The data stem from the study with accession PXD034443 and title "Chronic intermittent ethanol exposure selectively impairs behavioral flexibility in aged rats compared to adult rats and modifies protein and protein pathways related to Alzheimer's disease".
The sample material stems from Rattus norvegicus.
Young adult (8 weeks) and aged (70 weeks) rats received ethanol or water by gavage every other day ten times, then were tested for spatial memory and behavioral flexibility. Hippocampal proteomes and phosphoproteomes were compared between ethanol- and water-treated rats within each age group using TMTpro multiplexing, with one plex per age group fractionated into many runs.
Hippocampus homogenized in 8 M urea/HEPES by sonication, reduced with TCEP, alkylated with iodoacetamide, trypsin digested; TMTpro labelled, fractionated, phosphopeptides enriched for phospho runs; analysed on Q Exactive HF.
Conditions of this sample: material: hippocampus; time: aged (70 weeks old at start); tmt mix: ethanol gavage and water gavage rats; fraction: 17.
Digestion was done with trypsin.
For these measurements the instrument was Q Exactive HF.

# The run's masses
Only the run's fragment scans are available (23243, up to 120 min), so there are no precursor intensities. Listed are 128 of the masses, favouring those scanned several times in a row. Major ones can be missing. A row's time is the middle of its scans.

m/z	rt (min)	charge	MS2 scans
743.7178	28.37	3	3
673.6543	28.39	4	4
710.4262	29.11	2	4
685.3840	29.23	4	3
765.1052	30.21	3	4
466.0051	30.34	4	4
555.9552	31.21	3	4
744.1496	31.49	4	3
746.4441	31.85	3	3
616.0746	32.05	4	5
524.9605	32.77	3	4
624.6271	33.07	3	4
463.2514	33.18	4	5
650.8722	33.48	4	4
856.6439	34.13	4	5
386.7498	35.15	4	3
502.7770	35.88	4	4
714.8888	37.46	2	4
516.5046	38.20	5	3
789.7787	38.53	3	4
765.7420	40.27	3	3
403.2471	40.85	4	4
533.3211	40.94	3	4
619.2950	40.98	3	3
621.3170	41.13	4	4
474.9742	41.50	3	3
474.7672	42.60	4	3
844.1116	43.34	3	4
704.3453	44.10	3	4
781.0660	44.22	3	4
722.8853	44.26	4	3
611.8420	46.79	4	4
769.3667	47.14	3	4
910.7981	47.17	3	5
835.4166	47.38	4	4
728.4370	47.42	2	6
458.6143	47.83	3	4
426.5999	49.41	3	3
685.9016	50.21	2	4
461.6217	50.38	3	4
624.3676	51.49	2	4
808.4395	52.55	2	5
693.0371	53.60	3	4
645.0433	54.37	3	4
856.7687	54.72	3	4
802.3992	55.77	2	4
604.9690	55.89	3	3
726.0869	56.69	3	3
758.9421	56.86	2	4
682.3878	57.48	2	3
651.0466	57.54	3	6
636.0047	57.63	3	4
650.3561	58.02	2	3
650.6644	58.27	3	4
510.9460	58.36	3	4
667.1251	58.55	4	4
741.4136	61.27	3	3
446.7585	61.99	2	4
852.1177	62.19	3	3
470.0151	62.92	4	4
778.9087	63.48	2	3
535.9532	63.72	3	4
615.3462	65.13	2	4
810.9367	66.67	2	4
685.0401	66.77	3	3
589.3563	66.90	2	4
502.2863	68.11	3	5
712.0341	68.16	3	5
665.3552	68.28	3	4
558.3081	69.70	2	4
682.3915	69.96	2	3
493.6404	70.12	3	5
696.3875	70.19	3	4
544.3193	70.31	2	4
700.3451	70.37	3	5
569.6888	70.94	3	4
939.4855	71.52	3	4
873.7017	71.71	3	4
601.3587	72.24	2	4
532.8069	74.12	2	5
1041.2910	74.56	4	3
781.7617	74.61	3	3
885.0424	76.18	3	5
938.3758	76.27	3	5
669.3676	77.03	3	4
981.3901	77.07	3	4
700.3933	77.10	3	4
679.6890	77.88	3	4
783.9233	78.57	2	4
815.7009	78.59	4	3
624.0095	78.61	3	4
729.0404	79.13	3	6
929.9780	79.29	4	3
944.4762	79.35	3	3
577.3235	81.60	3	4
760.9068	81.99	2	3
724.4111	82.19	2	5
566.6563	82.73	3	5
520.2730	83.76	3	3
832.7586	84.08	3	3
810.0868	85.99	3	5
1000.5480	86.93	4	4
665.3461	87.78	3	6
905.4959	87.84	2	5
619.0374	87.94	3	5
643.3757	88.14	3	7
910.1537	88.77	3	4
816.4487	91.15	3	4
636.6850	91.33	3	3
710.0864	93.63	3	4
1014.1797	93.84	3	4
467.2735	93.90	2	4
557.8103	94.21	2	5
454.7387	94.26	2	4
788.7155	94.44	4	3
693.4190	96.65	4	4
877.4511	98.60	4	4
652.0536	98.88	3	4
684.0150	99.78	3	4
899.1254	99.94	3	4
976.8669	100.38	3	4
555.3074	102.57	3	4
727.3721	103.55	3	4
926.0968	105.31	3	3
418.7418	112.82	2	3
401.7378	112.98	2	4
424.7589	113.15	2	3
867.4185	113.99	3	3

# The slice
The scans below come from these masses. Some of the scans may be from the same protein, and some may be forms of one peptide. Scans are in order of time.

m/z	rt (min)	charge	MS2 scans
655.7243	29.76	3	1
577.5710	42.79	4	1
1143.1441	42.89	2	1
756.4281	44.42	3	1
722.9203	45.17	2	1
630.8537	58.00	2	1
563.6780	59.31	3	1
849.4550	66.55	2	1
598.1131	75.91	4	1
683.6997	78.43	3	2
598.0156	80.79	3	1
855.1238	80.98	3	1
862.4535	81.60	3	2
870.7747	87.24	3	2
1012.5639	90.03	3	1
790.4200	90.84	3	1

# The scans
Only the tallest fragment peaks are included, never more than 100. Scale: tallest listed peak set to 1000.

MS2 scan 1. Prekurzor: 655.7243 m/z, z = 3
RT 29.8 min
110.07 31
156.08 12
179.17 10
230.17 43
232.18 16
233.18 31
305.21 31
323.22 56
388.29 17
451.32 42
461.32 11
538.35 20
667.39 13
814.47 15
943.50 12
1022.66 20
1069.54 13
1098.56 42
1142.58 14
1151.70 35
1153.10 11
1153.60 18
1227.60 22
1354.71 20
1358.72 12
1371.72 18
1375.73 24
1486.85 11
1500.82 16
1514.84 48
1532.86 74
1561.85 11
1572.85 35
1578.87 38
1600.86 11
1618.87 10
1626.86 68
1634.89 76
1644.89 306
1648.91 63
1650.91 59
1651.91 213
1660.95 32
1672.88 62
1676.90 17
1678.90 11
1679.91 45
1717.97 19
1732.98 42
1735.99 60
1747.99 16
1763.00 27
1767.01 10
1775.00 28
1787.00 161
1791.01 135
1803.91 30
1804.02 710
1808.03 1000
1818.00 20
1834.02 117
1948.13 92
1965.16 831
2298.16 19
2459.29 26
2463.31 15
Sequence: (tmtpro)-RK(tmtpro)EEFSEK(tmtpro)
Certainty: 0.90
Source protein: Early endosome antigen 1 (Eea1, A0A8I6AIN6)
Assignments: y1+ +K(tmtpro) = 451.32 | y3+ +SE = 667.39 | y4+ +F = 814.47 | y5+ +E = 943.50 | b1+ +(tmtpro)-R = 461.32 | b3+ +K(tmtpro)E = 1022.66 | b4+ +E = 1151.70 | b7+ +FSE = 1514.84 | a7+ = 1486.85 | prec+ = 1965.16 | whole tag = 305.21

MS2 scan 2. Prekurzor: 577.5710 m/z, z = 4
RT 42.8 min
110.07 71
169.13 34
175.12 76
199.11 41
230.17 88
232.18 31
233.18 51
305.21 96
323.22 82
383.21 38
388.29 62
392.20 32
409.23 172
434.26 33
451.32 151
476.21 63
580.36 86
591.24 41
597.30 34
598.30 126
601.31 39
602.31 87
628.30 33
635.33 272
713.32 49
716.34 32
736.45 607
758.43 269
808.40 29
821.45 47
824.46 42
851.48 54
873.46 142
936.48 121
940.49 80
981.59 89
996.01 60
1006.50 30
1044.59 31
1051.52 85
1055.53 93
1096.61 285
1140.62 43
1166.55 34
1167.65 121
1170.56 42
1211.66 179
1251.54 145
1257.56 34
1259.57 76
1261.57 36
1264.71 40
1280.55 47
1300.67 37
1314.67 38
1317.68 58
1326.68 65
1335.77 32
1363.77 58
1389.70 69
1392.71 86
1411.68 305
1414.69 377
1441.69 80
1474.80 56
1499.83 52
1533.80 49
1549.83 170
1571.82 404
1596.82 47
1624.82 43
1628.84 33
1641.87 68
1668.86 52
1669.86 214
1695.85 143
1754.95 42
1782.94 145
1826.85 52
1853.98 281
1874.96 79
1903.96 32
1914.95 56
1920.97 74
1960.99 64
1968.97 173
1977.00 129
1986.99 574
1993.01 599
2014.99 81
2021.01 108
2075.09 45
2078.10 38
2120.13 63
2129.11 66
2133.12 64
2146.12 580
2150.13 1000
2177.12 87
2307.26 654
Sequence: (tmtpro)-EK(tmtpro)DDAPVADGVEK(tmtpro) + a sodium ion in place of a proton (+21.982 Da) (site open)
Certainty: 0.90
Source protein: Neuromodulin (Gap43, P07936)
Assignments: y1+ +K(tmtpro) = 451.32 | y2+ +E = 580.36 | y4+ +GV = 736.45 | y5+ +D(na) = 873.46 | y8+ +PVA = 1140.62 | y9+ +A = 1211.66 | y10+ +D = 1326.68 | b1+ +(tmtpro)-E = 434.26 | b3+ +K(tmtpro)D = 981.59 | b4+ +D = 1096.61 | b5+ +A = 1167.65 | b6+ +P = 1264.71 | b7+ +V = 1363.77 | b9+ +AD(na) = 1571.82 | b10+ +G = 1628.84 | a7+ = 1335.77 | prec+ = 2307.26 | whole tag = 305.21

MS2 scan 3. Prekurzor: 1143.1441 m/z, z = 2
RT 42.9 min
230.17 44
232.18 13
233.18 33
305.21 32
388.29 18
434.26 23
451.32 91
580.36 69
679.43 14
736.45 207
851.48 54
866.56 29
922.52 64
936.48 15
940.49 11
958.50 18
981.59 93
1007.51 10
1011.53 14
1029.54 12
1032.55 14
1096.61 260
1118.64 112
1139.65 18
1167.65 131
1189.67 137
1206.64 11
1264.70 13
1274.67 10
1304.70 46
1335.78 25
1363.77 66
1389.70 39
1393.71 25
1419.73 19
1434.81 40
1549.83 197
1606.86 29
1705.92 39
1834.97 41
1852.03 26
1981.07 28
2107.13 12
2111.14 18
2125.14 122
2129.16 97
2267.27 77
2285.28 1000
Relative to scan 2, this peptide measures about 21.98 Da lighter. Recurring here: scan 2's b3+, b4+, b5+, b6+, b7+, y1+, y2+ and y4+. Shifted by that mass: that scan's b9+ to 1549.83, b10+ to 1606.86, y5+ to 851.48, y8+ to 1118.64, y9+ to 1189.67.
Sequence: (tmtpro)-EK(tmtpro)DDAPVADGVEK(tmtpro)
Certainty: 0.99
Source protein: Neuromodulin (Gap43, P07936)
Assignments: y1+ +K(tmtpro) = 451.32 | y2+ +E = 580.36 | y3+ +V = 679.43 | y4+ +G = 736.45 | y5+ +D = 851.48 | y6+ +A = 922.52 | y8+ +PV = 1118.64 | y9+ +A = 1189.67 | y10+ +D = 1304.70 | y11+ +D = 1419.73 | y12+ +K(tmtpro) = 1852.03 | b1+ +(tmtpro)-E = 434.26 | b2+ +K(tmtpro) = 866.56 | b3+ +D = 981.59 | b4+ +D = 1096.61 | b5+ +A = 1167.65 | b6+ +P = 1264.70 | b7+ +V = 1363.77 | b8+ +A = 1434.81 | b9+ +D = 1549.83 | b10+ +G = 1606.86 | b11+ +V = 1705.92 | b12+ +E = 1834.97 | a5+ = 1139.65 | a7+ = 1335.78 | prec+ = 2285.28 | whole tag = 305.21

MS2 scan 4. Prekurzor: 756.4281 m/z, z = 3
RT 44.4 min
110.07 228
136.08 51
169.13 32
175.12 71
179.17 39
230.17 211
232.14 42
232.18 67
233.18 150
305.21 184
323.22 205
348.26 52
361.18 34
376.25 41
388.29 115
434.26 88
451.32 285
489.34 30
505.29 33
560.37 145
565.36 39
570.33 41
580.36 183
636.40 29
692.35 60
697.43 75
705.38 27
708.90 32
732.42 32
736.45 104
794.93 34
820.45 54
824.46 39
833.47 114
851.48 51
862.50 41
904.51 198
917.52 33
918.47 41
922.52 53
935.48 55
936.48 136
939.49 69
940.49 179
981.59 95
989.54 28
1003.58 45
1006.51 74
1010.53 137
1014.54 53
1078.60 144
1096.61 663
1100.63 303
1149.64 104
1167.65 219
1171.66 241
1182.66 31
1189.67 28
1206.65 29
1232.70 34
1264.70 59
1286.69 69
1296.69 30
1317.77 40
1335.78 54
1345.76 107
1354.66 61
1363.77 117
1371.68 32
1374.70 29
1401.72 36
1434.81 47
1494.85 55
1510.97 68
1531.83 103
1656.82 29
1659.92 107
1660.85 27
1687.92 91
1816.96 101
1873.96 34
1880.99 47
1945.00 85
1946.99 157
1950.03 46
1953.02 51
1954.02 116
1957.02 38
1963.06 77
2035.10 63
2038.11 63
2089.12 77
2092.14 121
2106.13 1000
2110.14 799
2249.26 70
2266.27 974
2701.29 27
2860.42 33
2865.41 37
Compared with scan 3, the neutral mass is about 18.01 Da lighter. Shared peaks include that scan's b4+, b5+, b6+, b7+, b8+, y1+, y2+ and y4+. Shifted by that mass: scan 3's b9+ to 1531.83, b11+ to 1687.92, b12+ to 1816.96, y5+ to 833.47, y6+ to 904.51.
Sequence: (tmtpro)-EK(tmtpro)DDAPVAD(-h2o)GVEK(tmtpro)
Certainty: 0.75
Could also be: another sequence or form (confidence 0.25)
Source protein: Neuromodulin (Gap43, P07936), if the peptide is right
Assignments: y1+ +K(tmtpro) = 451.32 | y2+ +E = 580.36 | y4+ +GV = 736.45 | y5+ +D(-h2o) = 833.47 | y6+ +A = 904.51 | y7+ +V = 1003.58 | y8+ +P = 1100.63 | y9+ +A = 1171.66 | y10+ +D = 1286.69 | y11+ +D = 1401.72 | y12++ +K(tmtpro) = 917.52 | b1+ +(tmtpro)-E = 434.26 | b3+ +K(tmtpro)D = 981.59 | b4+ +D = 1096.61 | b5+ +A = 1167.65 | b6+ +P = 1264.70 | b7+ +V = 1363.77 | b8+ +A = 1434.81 | b9+ +D(-h2o) = 1531.83 | b10++ +G = 794.93 | b11+ +V = 1687.92 | b12+ +E = 1816.96 | y11-H2O++ = 692.35 | b4-H2O+ = 1078.60 | b5-H2O+ = 1149.64 | b7-H2O+ = 1345.76 | b8-H2O++ = 708.90 | a7+ = 1335.78 | a11+ = 1659.92 | whole tag = 305.21

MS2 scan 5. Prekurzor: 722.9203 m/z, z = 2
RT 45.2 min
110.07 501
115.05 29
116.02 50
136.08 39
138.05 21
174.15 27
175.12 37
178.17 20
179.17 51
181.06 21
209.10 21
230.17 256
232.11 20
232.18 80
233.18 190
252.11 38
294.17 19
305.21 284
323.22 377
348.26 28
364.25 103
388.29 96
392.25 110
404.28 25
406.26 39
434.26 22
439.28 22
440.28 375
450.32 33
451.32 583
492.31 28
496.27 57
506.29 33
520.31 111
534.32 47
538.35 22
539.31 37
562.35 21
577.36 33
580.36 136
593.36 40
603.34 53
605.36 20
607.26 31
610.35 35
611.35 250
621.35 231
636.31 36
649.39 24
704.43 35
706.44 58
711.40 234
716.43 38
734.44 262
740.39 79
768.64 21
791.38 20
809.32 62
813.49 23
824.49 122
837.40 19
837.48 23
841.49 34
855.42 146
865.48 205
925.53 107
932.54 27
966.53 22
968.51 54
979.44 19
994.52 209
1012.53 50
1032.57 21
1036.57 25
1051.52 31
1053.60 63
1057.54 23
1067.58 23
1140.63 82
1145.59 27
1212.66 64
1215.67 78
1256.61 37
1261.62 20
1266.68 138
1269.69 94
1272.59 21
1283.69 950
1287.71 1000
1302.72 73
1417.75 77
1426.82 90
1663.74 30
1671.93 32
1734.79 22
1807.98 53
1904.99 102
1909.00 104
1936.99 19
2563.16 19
Sequence: (tmtpro)-SQTLMEK(tmtpro)
Certainty: 0.99
Source protein: Early endosome antigen 1 (Eea1, A0A8I6AIN6)
Assignments: y1+ +K(tmtpro) = 451.32 | y2+ +E = 580.36 | y3+ +M = 711.40 | y4+ +L = 824.49 | y5+ +T = 925.53 | y6+ +Q = 1053.60 | b1+ +(tmtpro)-S = 392.25 | b2+ +Q = 520.31 | b3+ +T = 621.35 | b4+ +L = 734.44 | b5+ +M = 865.48 | b6+ +E = 994.52 | y2-H2O+ = 562.35 | y6-NH3+ = 1036.57 | b3-H2O+ = 603.34 | b4-H2O+ = 716.43 | a1+ = 364.25 | a2+ = 492.31 | a3+ = 593.36 | a4+ = 706.44 | a5+ = 837.48 | a6+ = 966.53 | whole tag = 305.21

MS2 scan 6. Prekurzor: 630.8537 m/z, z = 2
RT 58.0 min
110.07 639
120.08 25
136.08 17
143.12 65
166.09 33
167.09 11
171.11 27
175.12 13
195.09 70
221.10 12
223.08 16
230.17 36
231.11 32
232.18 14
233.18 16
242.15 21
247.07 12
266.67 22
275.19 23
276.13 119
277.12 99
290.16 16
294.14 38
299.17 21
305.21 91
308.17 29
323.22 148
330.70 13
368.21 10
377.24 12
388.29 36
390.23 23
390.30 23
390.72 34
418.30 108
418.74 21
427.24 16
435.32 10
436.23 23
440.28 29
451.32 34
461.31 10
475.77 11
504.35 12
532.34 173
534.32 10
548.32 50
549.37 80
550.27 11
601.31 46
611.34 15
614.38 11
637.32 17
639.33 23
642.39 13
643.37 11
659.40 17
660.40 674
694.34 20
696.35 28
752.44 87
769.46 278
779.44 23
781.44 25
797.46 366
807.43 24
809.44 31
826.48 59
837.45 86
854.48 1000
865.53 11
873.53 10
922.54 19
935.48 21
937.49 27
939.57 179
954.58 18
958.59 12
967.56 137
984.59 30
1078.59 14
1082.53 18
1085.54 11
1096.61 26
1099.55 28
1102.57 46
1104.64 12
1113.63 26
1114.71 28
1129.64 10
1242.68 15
Sequence: (tmtpro)-LNQHGIQF
Certainty: 0.99
Source protein: Saccharopine dehydrogenase-like oxidoreductase (Sccpdh, Q6AY30)
Assignments: y1+ +F = 166.09 | y2+ +Q = 294.14 | y5+ +HGI = 601.31 | b1+ +(tmtpro)-L = 418.30 | b2+ +N = 532.34 | b3+ +Q = 660.40 | b4+ +H = 797.46 | b5+ +G = 854.48 | b6+ +I = 967.56 | b7++ +Q = 548.32 | y2-H2O+ = 276.13 | y2-NH3+ = 277.12 | b3-H2O+ = 642.39 | b3-NH3+ = 643.37 | b4-H2O++ = 390.23 | b4-NH3++ = 390.72 | b5-NH3+ = 837.45 | b5-H2O++ = 418.74 | b6-NH3++ = 475.77 | b7-NH3+ = 1078.59 | a1+ = 390.30 | a2+ = 504.35 | a4+ = 769.46 | a5+ = 826.48 | a6+ = 939.57 | internal-GI-CO = 143.12 | internal-HG-CO = 167.09 | internal-GI = 171.11 | internal-HG = 195.09 | internal-IQ = 242.15 | internal-GIQ = 299.17 | internal-HGI = 308.17 | internal-QHGI = 436.23 | imm(H) = 110.07 | imm(F) = 120.08 | whole tag = 305.21

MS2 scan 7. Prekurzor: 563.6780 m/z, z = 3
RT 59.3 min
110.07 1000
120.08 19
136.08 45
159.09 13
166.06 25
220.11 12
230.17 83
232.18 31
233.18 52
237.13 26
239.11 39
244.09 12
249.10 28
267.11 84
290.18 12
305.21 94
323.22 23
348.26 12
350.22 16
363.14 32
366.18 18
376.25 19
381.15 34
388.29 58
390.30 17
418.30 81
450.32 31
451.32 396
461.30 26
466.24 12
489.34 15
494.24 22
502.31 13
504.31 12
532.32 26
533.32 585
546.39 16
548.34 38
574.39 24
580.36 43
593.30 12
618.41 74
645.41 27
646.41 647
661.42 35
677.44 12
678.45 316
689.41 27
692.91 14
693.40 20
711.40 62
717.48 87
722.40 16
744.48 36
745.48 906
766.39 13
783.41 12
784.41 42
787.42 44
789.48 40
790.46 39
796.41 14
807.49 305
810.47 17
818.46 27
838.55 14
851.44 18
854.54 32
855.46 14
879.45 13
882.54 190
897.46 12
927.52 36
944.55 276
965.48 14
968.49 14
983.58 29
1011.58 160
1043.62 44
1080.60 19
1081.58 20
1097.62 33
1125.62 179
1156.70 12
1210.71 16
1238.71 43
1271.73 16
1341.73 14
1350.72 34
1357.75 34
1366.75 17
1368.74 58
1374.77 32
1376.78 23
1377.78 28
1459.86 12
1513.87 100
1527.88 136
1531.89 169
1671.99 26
Sequence: (tmtpro)-LDIVHENLK(tmtpro)
Certainty: 0.99
Source protein: Cyclin-dependent kinase 17 (Cdk17, O35831)
Assignments: y1+ +K(tmtpro) = 451.32 | y3+ +NL = 678.45 | y4+ +E = 807.49 | y5+ +H = 944.55 | y6+ +V = 1043.62 | y7+ +I = 1156.70 | y8+ +D = 1271.73 | b1+ +(tmtpro)-L = 418.30 | b2+ +D = 533.32 | b3+ +I = 646.41 | b4+ +V = 745.48 | b5+ +H = 882.54 | b6+ +E = 1011.58 | b7+ +N = 1125.62 | b8+ +L = 1238.71 | y2-H2O+ = 546.39 | y3-NH3+ = 661.42 | y4-H2O+ = 789.48 | y4-NH3+ = 790.46 | y5-NH3+ = 927.52 | a1+ = 390.30 | a3+ = 618.41 | a4+ = 717.48 | a5+ = 854.54 | a6+ = 983.58 | a7+ = 1097.62 | a8+ = 1210.71 | internal-VH = 237.13 | internal-HE-CO = 239.11 | internal-EN = 244.09 | internal-HE-H2O = 249.10 | internal-HE = 267.11 | internal-IVH = 350.22 | internal-HEN-H2O = 363.14 | internal-VHE = 366.18 | internal-HEN = 381.15 | internal-HENL = 494.24 | imm(H) = 110.07 | whole tag = 305.21

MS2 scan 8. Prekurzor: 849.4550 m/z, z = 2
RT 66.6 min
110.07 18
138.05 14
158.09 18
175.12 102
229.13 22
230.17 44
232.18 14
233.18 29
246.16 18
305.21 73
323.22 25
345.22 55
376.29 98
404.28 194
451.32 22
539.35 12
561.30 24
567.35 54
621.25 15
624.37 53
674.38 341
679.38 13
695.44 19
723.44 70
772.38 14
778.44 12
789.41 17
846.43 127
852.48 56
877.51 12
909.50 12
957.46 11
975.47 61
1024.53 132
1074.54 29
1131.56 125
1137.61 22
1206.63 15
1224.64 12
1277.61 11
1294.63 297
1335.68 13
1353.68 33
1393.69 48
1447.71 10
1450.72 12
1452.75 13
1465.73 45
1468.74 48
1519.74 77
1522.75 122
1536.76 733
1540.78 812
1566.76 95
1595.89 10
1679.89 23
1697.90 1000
Sequence: (tmtpro)-VYGVEGDLSEVAR
Certainty: 0.99
Source protein: Diphosphomevalonate decarboxylase (Mvd, Q62967)
Assignments: y1+ +R = 175.12 | y2+ +A = 246.16 | y3+ +V = 345.22 | y5+ +SE = 561.30 | y6+ +L = 674.38 | y7+ +D = 789.41 | y8+ +G = 846.43 | y9+ +E = 975.47 | y10+ +V = 1074.54 | y11+ +G = 1131.56 | y12+ +Y = 1294.63 | b1+ +(tmtpro)-V = 404.28 | b2+ +Y = 567.35 | b3+ +G = 624.37 | b4+ +V = 723.44 | b5+ +E = 852.48 | b6+ +G = 909.50 | b7+ +D = 1024.53 | b8+ +L = 1137.61 | b9+ +S = 1224.64 | b10+ +E = 1353.68 | b11+ +V = 1452.75 | y1-NH3+ = 158.09 | y2-NH3+ = 229.13 | y7-NH3+ = 772.38 | y9-H2O+ = 957.46 | y12-NH3+ = 1277.61 | b9-H2O+ = 1206.63 | b10-H2O+ = 1335.68 | a1+ = 376.29 | a2+ = 539.35 | a4+ = 695.44 | prec+ = 1697.90 | whole tag = 305.21

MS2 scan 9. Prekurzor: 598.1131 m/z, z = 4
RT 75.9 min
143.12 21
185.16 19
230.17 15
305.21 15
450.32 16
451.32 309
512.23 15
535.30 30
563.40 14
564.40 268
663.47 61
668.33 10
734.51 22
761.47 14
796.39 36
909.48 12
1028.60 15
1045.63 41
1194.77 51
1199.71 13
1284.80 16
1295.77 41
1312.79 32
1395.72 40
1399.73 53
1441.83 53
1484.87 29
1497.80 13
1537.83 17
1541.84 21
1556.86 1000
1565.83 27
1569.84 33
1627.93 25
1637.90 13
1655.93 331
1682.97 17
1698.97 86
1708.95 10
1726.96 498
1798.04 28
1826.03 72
Sequence: (tmtpro)-TELLQRPGIEDVAVLK(tmtpro)
Certainty: 0.99
Source protein: Early endosome antigen 1 (Eea1, A0A8I6AIN6)
Assignments: y1+ +K(tmtpro) = 451.32 | y2+ +L = 564.40 | y3+ +V = 663.47 | y4+ +A = 734.51 | b2+ +(tmtpro)-TE = 535.30 | b4+ +LL = 761.47 | b6+ +QR = 1045.63 | b8+ +PG = 1199.71 | b9+ +I = 1312.79 | b10+ +E = 1441.83 | b11+ +D = 1556.86 | b12+ +V = 1655.93 | b13+ +A = 1726.96 | b14+ +V = 1826.03 | b6-NH3+ = 1028.60 | b9-NH3+ = 1295.77 | b12-H2O+ = 1637.90 | b13-H2O+ = 1708.95 | a9+ = 1284.80 | a12+ = 1627.93 | a13+ = 1698.97 | a14+ = 1798.04 | internal-PGIED = 512.23 | whole tag = 305.21

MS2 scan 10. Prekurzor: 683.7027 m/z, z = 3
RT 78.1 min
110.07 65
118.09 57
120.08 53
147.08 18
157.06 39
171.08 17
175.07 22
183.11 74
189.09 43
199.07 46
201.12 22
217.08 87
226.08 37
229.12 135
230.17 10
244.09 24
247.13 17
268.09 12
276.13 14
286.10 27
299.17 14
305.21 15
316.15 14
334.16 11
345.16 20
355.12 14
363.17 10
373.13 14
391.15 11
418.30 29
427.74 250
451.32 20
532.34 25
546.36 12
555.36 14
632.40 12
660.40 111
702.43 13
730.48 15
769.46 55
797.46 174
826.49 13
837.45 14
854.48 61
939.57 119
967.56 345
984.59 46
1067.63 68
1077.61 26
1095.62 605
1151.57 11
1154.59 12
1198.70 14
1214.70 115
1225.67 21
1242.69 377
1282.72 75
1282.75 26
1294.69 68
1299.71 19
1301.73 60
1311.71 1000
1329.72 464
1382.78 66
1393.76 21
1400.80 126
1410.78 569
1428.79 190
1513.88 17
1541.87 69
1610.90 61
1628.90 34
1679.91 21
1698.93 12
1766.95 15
Compared with scan 6, the neutral mass is about 788.39 Da heavier. Shared peaks include that scan's b1+, b2+, b3+, b4+, b5+ and b6+.
Sequence: (tmtpro)-LNQHGIQFSVISSSEV
Certainty: 0.99
Source protein: Saccharopine dehydrogenase-like oxidoreductase (Sccpdh, Q6AY30)
Assignments: y1+ +V = 118.09 | y2+ +E = 247.13 | y3+ +S = 334.16 | b1+ +(tmtpro)-L = 418.30 | b2+ +N = 532.34 | b3+ +Q = 660.40 | b4+ +H = 797.46 | b5+ +G = 854.48 | b5++ = 427.74 | b6+ +I = 967.56 | b7+ +Q = 1095.62 | b8+ +F = 1242.69 | b9+ +S = 1329.72 | b10+ +V = 1428.79 | b11+ +I = 1541.87 | b12+ +S = 1628.90 | y2-H2O+ = 229.12 | y3-H2O+ = 316.15 | b5-NH3+ = 837.45 | b7-H2O+ = 1077.61 | b8-NH3+ = 1225.67 | b9-H2O+ = 1311.71 | b10-H2O+ = 1410.78 | b12-H2O+ = 1610.90 | b13-NH3+ = 1698.93 | a3+ = 632.40 | a4+ = 769.46 | a5+ = 826.49 | a6+ = 939.57 | a7+ = 1067.63 | a8+ = 1214.70 | a9+ = 1301.73 | a10+ = 1400.80 | a11+ = 1513.88 | internal-SS-CO = 147.08 | internal-SS-H2O = 157.06 | internal-SS = 175.07 | internal-IS-H2O = 183.11 | internal-SE-CO = 189.09 | internal-SE-H2O = 199.07 | internal-IS = 201.12 | internal-SE = 217.08 | internal-QF = 276.13 | internal-GIQ = 299.17 | internal-QFS-H2O = 345.16 | internal-QFS = 363.17 | internal-SSSE = 391.15 | imm(H) = 110.07 | imm(F) = 120.08 | whole tag = 305.21

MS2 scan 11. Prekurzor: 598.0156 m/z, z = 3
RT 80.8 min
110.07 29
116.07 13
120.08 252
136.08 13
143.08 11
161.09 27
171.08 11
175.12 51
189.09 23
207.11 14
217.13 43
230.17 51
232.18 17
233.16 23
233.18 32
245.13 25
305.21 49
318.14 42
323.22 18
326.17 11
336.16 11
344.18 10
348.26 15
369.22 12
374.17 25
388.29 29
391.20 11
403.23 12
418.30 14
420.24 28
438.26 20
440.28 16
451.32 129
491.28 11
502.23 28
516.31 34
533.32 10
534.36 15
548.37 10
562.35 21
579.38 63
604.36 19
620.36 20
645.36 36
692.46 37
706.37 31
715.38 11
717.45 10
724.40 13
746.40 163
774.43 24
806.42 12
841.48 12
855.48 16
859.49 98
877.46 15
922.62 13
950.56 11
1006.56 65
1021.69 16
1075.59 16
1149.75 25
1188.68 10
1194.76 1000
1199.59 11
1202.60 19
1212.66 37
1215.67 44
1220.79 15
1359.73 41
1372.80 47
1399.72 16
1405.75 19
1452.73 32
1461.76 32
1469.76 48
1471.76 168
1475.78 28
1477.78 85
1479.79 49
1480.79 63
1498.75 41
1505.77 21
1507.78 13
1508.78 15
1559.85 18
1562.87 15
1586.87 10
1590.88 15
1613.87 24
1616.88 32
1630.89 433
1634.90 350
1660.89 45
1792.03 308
Sequence: (tmtpro)-DALLAELSTTK(tmtpro) and a sodium ion in place of a proton (+21.982 Da), position not fixed by the fragments
Certainty: 0.35
Could also be: another sequence or form (confidence 0.65)
Source protein: Early endosome antigen 1 (Eea1, A0A8I6AIN6), if the peptide is right
Assignments: y1+ +K(tmtpro) = 451.32 | y7+ = 1075.59 | y8+ +L = 1188.68 | y10+ +AL = 1372.80 | b1+ +(tmtpro)-D = 420.24 | b2+ +A = 491.28 | b3+ +L = 604.36 | b4+ +L = 717.45 | y2-H2O+ = 534.36 | prec+ = 1792.03 | whole tag = 305.21

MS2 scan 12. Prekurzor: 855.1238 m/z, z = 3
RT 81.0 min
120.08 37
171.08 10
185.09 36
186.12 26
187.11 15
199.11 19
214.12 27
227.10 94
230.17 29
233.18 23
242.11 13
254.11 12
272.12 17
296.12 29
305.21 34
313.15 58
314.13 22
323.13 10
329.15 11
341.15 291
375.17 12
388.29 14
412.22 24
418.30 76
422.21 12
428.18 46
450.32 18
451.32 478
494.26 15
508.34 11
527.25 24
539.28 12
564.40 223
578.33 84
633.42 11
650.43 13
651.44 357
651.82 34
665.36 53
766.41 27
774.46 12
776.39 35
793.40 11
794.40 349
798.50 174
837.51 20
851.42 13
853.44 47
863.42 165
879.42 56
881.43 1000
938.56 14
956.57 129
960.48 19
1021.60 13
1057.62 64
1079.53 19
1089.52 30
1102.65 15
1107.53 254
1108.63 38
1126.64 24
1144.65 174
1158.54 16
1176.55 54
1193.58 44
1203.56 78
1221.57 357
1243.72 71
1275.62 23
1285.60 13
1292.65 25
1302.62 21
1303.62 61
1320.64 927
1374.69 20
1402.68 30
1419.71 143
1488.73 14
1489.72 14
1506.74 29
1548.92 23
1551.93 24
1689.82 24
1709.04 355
Sequence: (tmtpro)-LC(cam)SESPENVVSTTGFSIK(tmtpro)
Certainty: 0.99
Source protein: ADP-ribosylation factor like GTPase 15 (Arl15, A0ABK0LJG8)
Assignments: y1+ +K(tmtpro) = 451.32 | y2+ +I = 564.40 | y3+ +S = 651.44 | y4+ +F = 798.50 | y6+ +TG = 956.57 | y7+ +T = 1057.62 | y8+ +S = 1144.65 | y9+ +V = 1243.72 | b1+ +(tmtpro)-L = 418.30 | b2+ +C(cam) = 578.33 | b3+ +S = 665.36 | b4+ +E = 794.40 | b5+ +S = 881.43 | b7+ +PE = 1107.53 | b8+ +N = 1221.57 | b9+ +V = 1320.64 | b10+ +V = 1419.71 | b11+ +S = 1506.74 | y3-H2O+ = 633.42 | y5-H2O+ = 837.51 | y6-H2O+ = 938.56 | y8-H2O+ = 1126.64 | b4-H2O+ = 776.39 | b5-H2O+ = 863.42 | b6-H2O+ = 960.48 | b7-H2O+ = 1089.52 | b8-H2O+ = 1203.56 | b9-H2O+ = 1302.62 | b9-NH3+ = 1303.62 | b10-NH3+ = 1402.68 | b11-H2O+ = 1488.73 | b11-NH3+ = 1489.72 | a4+ = 766.41 | a5+ = 853.44 | a7+ = 1079.53 | a8+ = 1193.58 | a9+ = 1292.65 | internal-SP = 185.09 | internal-NV-CO = 186.12 | internal-VS = 187.11 | internal-PE-CO = 199.11 | internal-NV = 214.12 | internal-PE = 227.10 | internal-ESP-H2O = 296.12 | internal-ESP = 314.13 | internal-PEN-H2O = 323.13 | internal-PEN = 341.15 | internal-SPEN = 428.18 | internal-PENVV = 539.28 | imm(F) = 120.08 | whole tag = 305.21

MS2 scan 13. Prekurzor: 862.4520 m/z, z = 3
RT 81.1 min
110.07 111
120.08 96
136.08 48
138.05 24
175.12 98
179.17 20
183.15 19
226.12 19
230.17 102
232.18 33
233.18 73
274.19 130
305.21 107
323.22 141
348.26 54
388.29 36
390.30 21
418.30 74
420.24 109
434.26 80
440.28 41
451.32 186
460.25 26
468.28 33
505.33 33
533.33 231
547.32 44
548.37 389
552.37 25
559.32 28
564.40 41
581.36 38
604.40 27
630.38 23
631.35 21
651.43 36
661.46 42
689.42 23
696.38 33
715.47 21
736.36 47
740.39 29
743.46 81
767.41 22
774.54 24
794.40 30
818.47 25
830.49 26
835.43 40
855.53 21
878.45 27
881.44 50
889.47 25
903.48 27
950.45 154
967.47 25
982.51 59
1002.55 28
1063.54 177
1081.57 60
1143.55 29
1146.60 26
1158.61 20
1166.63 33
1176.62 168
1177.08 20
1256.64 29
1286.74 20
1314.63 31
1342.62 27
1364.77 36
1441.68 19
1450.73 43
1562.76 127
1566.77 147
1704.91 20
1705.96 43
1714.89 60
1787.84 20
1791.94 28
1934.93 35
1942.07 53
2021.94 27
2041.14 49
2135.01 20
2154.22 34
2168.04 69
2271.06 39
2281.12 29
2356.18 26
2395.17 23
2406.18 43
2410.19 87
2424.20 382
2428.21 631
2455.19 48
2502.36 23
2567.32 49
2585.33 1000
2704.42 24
Sequence: (tmtpro)-LC(cam)SESPENVVSTTGFSIK(tmtpro) with a sodium ion in place of a proton (+21.982 Da); the site is not settled
Certainty: 0.40
Could also be: another sequence or form (confidence 0.60)
Source protein: ADP-ribosylation factor like GTPase 15 (Arl15, A0ABK0LJG8), if the peptide is right
Assignments: y1+ +K(tmtpro) = 451.32 | y2+ +I = 564.40 | y3+ +S = 651.43 | y5+ +GF = 855.53 | y13+ = 1704.91 | y14+ +S = 1791.94 | y17+ +C(cam)SE = 2168.04 | b1+ +(tmtpro)-L = 418.30 | b4+ +C(cam)SE = 794.40 | b5+ +S = 881.44 | b9+ = 1342.62 | b10+ +V = 1441.68 | b14+ = 1787.84 | b15+ +F = 1934.93 | b16+ +S = 2021.94 | b17+ +I = 2135.01 | y2-NH3++ = 274.19 | a1+ = 390.30 | a9+ = 1314.63 | prec+ = 2585.33 | imm(F) = 120.08 | whole tag = 305.21

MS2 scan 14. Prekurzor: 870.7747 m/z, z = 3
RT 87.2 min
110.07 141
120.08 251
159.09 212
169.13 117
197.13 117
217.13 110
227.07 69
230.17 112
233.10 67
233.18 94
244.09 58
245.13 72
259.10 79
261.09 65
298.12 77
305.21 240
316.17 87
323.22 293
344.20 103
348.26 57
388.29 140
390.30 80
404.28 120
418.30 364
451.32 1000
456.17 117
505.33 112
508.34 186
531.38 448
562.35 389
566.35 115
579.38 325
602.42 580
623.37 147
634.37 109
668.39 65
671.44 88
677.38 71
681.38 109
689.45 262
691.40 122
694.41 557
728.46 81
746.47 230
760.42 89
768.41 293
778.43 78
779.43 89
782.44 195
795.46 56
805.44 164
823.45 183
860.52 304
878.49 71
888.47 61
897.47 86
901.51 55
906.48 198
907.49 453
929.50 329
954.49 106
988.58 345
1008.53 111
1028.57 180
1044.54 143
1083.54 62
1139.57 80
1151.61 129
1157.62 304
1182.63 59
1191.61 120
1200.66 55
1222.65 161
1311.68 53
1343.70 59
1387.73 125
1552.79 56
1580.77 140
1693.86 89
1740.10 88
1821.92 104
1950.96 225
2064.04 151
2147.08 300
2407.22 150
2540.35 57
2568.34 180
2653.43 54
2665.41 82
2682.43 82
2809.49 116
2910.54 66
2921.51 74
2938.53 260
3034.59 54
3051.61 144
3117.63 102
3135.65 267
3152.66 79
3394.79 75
Sequence: (tmtpro)-SLYGGFVEWQMGEQADGK(tmtpro)
Certainty: 0.98
Source protein: Diphosphomevalonate decarboxylase (Mvd, Q62967)
Assignments: y1+ +K(tmtpro) = 451.32 | y2+ +G = 508.34 | y3+ +D = 623.37 | y4+ +A = 694.41 | y7+ +GEQ = 1008.53 | y8+ +M = 1139.57 | b2+ +(tmtpro)-SL = 505.33 | b3+ +Y = 668.39 | b5+ +GG = 782.44 | b6+ +F = 929.50 | b7+ +V = 1028.57 | b8+ +E = 1157.62 | b9+ +W = 1343.70 | y4-NH3+ = 677.38 | y5-NH3+ = 805.44 | a6+ = 901.51 | internal-ADG = 244.09 | imm(F) = 120.08 | imm(W) = 159.09 | whole tag = 305.21
Probably co-isolated: (tmtpro)-VTEGSQPFAPVFFQSDDK(tmtpro) [z=3] - y2+ = 566.35 | b3+ = 634.37 | y3+ = 681.38 | b4+ = 691.40 | y4+ = 768.41 | b5+ = 778.43 | b6+ = 906.48

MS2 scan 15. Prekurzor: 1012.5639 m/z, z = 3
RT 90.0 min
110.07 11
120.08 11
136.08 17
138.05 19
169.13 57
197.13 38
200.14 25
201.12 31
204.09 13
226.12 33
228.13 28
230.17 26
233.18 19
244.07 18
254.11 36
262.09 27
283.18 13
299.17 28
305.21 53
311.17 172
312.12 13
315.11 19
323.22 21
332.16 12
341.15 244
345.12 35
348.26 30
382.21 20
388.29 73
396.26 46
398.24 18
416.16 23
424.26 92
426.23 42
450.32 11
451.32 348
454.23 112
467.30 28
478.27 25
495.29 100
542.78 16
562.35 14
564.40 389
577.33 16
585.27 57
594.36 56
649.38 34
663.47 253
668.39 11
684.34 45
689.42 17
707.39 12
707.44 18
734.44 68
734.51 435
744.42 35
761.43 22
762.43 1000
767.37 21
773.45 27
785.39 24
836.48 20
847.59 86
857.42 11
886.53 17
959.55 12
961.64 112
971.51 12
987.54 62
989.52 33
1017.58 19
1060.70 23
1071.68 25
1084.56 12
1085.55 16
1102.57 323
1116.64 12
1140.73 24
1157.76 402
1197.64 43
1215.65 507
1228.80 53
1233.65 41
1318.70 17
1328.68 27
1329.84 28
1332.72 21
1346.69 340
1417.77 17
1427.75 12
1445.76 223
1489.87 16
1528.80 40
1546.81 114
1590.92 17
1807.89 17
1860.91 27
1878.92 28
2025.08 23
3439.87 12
Sequence: (ac)-ASEK(tmtpro)PQDLMVTC(cam)TAPVNIAVIK(tmtpro)
Certainty: 0.99
Source protein: Diphosphomevalonate decarboxylase (Mvd, Q62967)
Assignments: y1+ +K(tmtpro) = 451.32 | y2+ +I = 564.40 | y3+ +V = 663.47 | y4+ +A = 734.51 | y5+ +I = 847.59 | y6+ +N = 961.64 | y7+ +V = 1060.70 | y8+ +P = 1157.76 | y9+ +A = 1228.80 | y10+ +T = 1329.84 | y11+ +C(cam) = 1489.87 | y12+ +T = 1590.92 | b4+ = 762.43 | b6+ +PQ = 987.54 | b7+ +D = 1102.57 | b8+ +L = 1215.65 | b9+ +M = 1346.69 | b10+ +V = 1445.76 | b11+ +T = 1546.81 | b13+ +C(cam)T = 1807.89 | b14+ +A = 1878.92 | y8-NH3+ = 1140.73 | b3-H2O+ = 312.12 | b4-H2O+ = 744.42 | b7-H2O+ = 1084.56 | b7-NH3+ = 1085.55 | b7-H2O++ = 542.78 | b8-H2O+ = 1197.64 | b9-H2O+ = 1328.68 | b10-H2O+ = 1427.75 | b11-H2O+ = 1528.80 | b14-H2O+ = 1860.91 | a4+ = 734.44 | a6+ = 959.55 | a9+ = 1318.70 | a10+ = 1417.77 | internal-PV-CO = 169.13 | internal-PV = 197.13 | internal-NI-CO = 200.14 | internal-VT = 201.12 | internal-PQ = 226.12 | internal-NI = 228.13 | internal-TC(cam)-H2O = 244.07 | internal-TC(cam) = 262.09 | internal-NIA = 299.17 | internal-PVN = 311.17 | internal-MVT = 332.16 | internal-PQD = 341.15 | internal-APVN = 382.21 | internal-VNIA = 398.24 | internal-PVNI = 424.26 | internal-PQDL = 454.23 | internal-PVNIA = 495.29 | internal-EK(tmtpro) = 562.35 | internal-PQDLM = 585.27 | internal-PVNIAV = 594.36 | internal-SEK(tmtpro) = 649.38 | internal-PQDLMV = 684.34 | internal-K(tmtpro)PQD = 773.45 | whole tag = 305.21

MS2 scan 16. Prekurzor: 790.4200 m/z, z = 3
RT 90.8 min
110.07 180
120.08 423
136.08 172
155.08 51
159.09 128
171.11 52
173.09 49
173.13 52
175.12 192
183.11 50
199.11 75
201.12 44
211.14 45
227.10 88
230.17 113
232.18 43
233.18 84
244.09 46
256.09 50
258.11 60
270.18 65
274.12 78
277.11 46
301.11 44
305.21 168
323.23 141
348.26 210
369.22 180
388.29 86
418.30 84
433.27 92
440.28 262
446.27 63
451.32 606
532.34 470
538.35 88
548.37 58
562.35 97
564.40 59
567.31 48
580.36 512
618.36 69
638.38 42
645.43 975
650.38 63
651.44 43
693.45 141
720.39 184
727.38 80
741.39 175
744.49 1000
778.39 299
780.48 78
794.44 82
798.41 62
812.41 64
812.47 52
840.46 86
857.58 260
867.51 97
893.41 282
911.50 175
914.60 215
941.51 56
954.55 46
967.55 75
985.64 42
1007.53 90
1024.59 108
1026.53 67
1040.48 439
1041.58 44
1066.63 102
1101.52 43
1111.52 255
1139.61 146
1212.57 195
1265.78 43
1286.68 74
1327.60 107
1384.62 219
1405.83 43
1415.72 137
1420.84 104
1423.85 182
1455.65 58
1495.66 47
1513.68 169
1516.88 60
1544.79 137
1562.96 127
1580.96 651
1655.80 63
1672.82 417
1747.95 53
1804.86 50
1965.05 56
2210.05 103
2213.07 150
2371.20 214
Sequence: (tmtpro)-GAVIVLGAGDTAFDC(cam)ATSALR
Certainty: 0.99
Source protein: Dihydropyrimidine dehydrogenase [NADP(+)] (Dpyd, O89000)
Assignments: y1+ +R = 175.12 | y4+ +SAL = 446.27 | y6+ +AT = 618.36 | y7+ +C(cam) = 778.39 | y8+ +D = 893.41 | y9+ +F = 1040.48 | y10+ +A = 1111.52 | y11+ +T = 1212.57 | y12+ +D = 1327.60 | y13+ +G = 1384.62 | y14+ +A = 1455.65 | b2+ +(tmtpro)-GA = 433.27 | b3+ +V = 532.34 | b4+ +I = 645.43 | b5+ +V = 744.49 | b6+ +L = 857.58 | b7+ +G = 914.60 | b8+ +A = 985.64 | internal-AGD = 244.09 | internal-GAGD = 301.11 | imm(F) = 120.08 | whole tag = 305.21

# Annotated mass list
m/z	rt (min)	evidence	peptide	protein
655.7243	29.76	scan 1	(tmtpro)-RK(tmtpro)EEFSEK(tmtpro)	Eea1
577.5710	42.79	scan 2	(tmtpro)-EK(tmtpro)DDAPVADGVEK(tmtpro) plus a sodium ion in place of a proton (+21.982 Da), site not determined	Gap43
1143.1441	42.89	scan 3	(tmtpro)-EK(tmtpro)DDAPVADGVEK(tmtpro)	Gap43
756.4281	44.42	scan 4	(tmtpro)-EK(tmtpro)DDAPVAD(-h2o)GVEK(tmtpro) (uncertain)	Gap43, if the peptide is right
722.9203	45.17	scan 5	(tmtpro)-SQTLMEK(tmtpro)	Eea1
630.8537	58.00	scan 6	(tmtpro)-LNQHGIQF	Sccpdh
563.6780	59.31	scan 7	(tmtpro)-LDIVHENLK(tmtpro)	Cdk17
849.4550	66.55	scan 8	(tmtpro)-VYGVEGDLSEVAR	Mvd
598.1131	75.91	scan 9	(tmtpro)-TELLQRPGIEDVAVLK(tmtpro)	Eea1
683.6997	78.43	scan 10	(tmtpro)-LNQHGIQFSVISSSEV	Sccpdh
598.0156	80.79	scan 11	(tmtpro)-DALLAELSTTK(tmtpro) with a sodium ion in place of a proton (+21.982 Da) (unlocalised) (only a guess)	Eea1, if the peptide is right
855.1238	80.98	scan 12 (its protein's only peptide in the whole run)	(tmtpro)-LC(cam)SESPENVVSTTGFSIK(tmtpro)	Arl15 (rests on one peptide)
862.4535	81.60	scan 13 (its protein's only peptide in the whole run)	(tmtpro)-LC(cam)SESPENVVSTTGFSIK(tmtpro) and a sodium ion in place of a proton (+21.982 Da), position not fixed by the fragments (only a guess)	Arl15, if the peptide is right (rests on one peptide)
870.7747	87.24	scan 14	(tmtpro)-SLYGGFVEWQMGEQADGK(tmtpro)	Mvd
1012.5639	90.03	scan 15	(ac)-ASEK(tmtpro)PQDLMVTC(cam)TAPVNIAVIK(tmtpro)	Mvd
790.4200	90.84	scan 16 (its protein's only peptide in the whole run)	(tmtpro)-GAVIVLGAGDTAFDC(cam)ATSALR	Dpyd (rests on one peptide)

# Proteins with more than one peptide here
- Scans 1, 5 and 9: 3 peptides of Early endosome antigen 1 (Eea1, A0A8I6AIN6). These scans cover residues 359-374, 451-457 and 1354-1361 of its 1558 residues. Scan 11 may belong here too.
- Scans 6 and 10: 2 peptides of Saccharopine dehydrogenase-like oxidoreductase (Sccpdh, Q6AY30). These scans cover residues 414-429 of its 429 residues.
- Scans 8, 14 and 15: 3 peptides of Diphosphomevalonate decarboxylase (Mvd, Q62967). These scans cover residues 2-23, 142-154 and 163-180 of its 401 residues.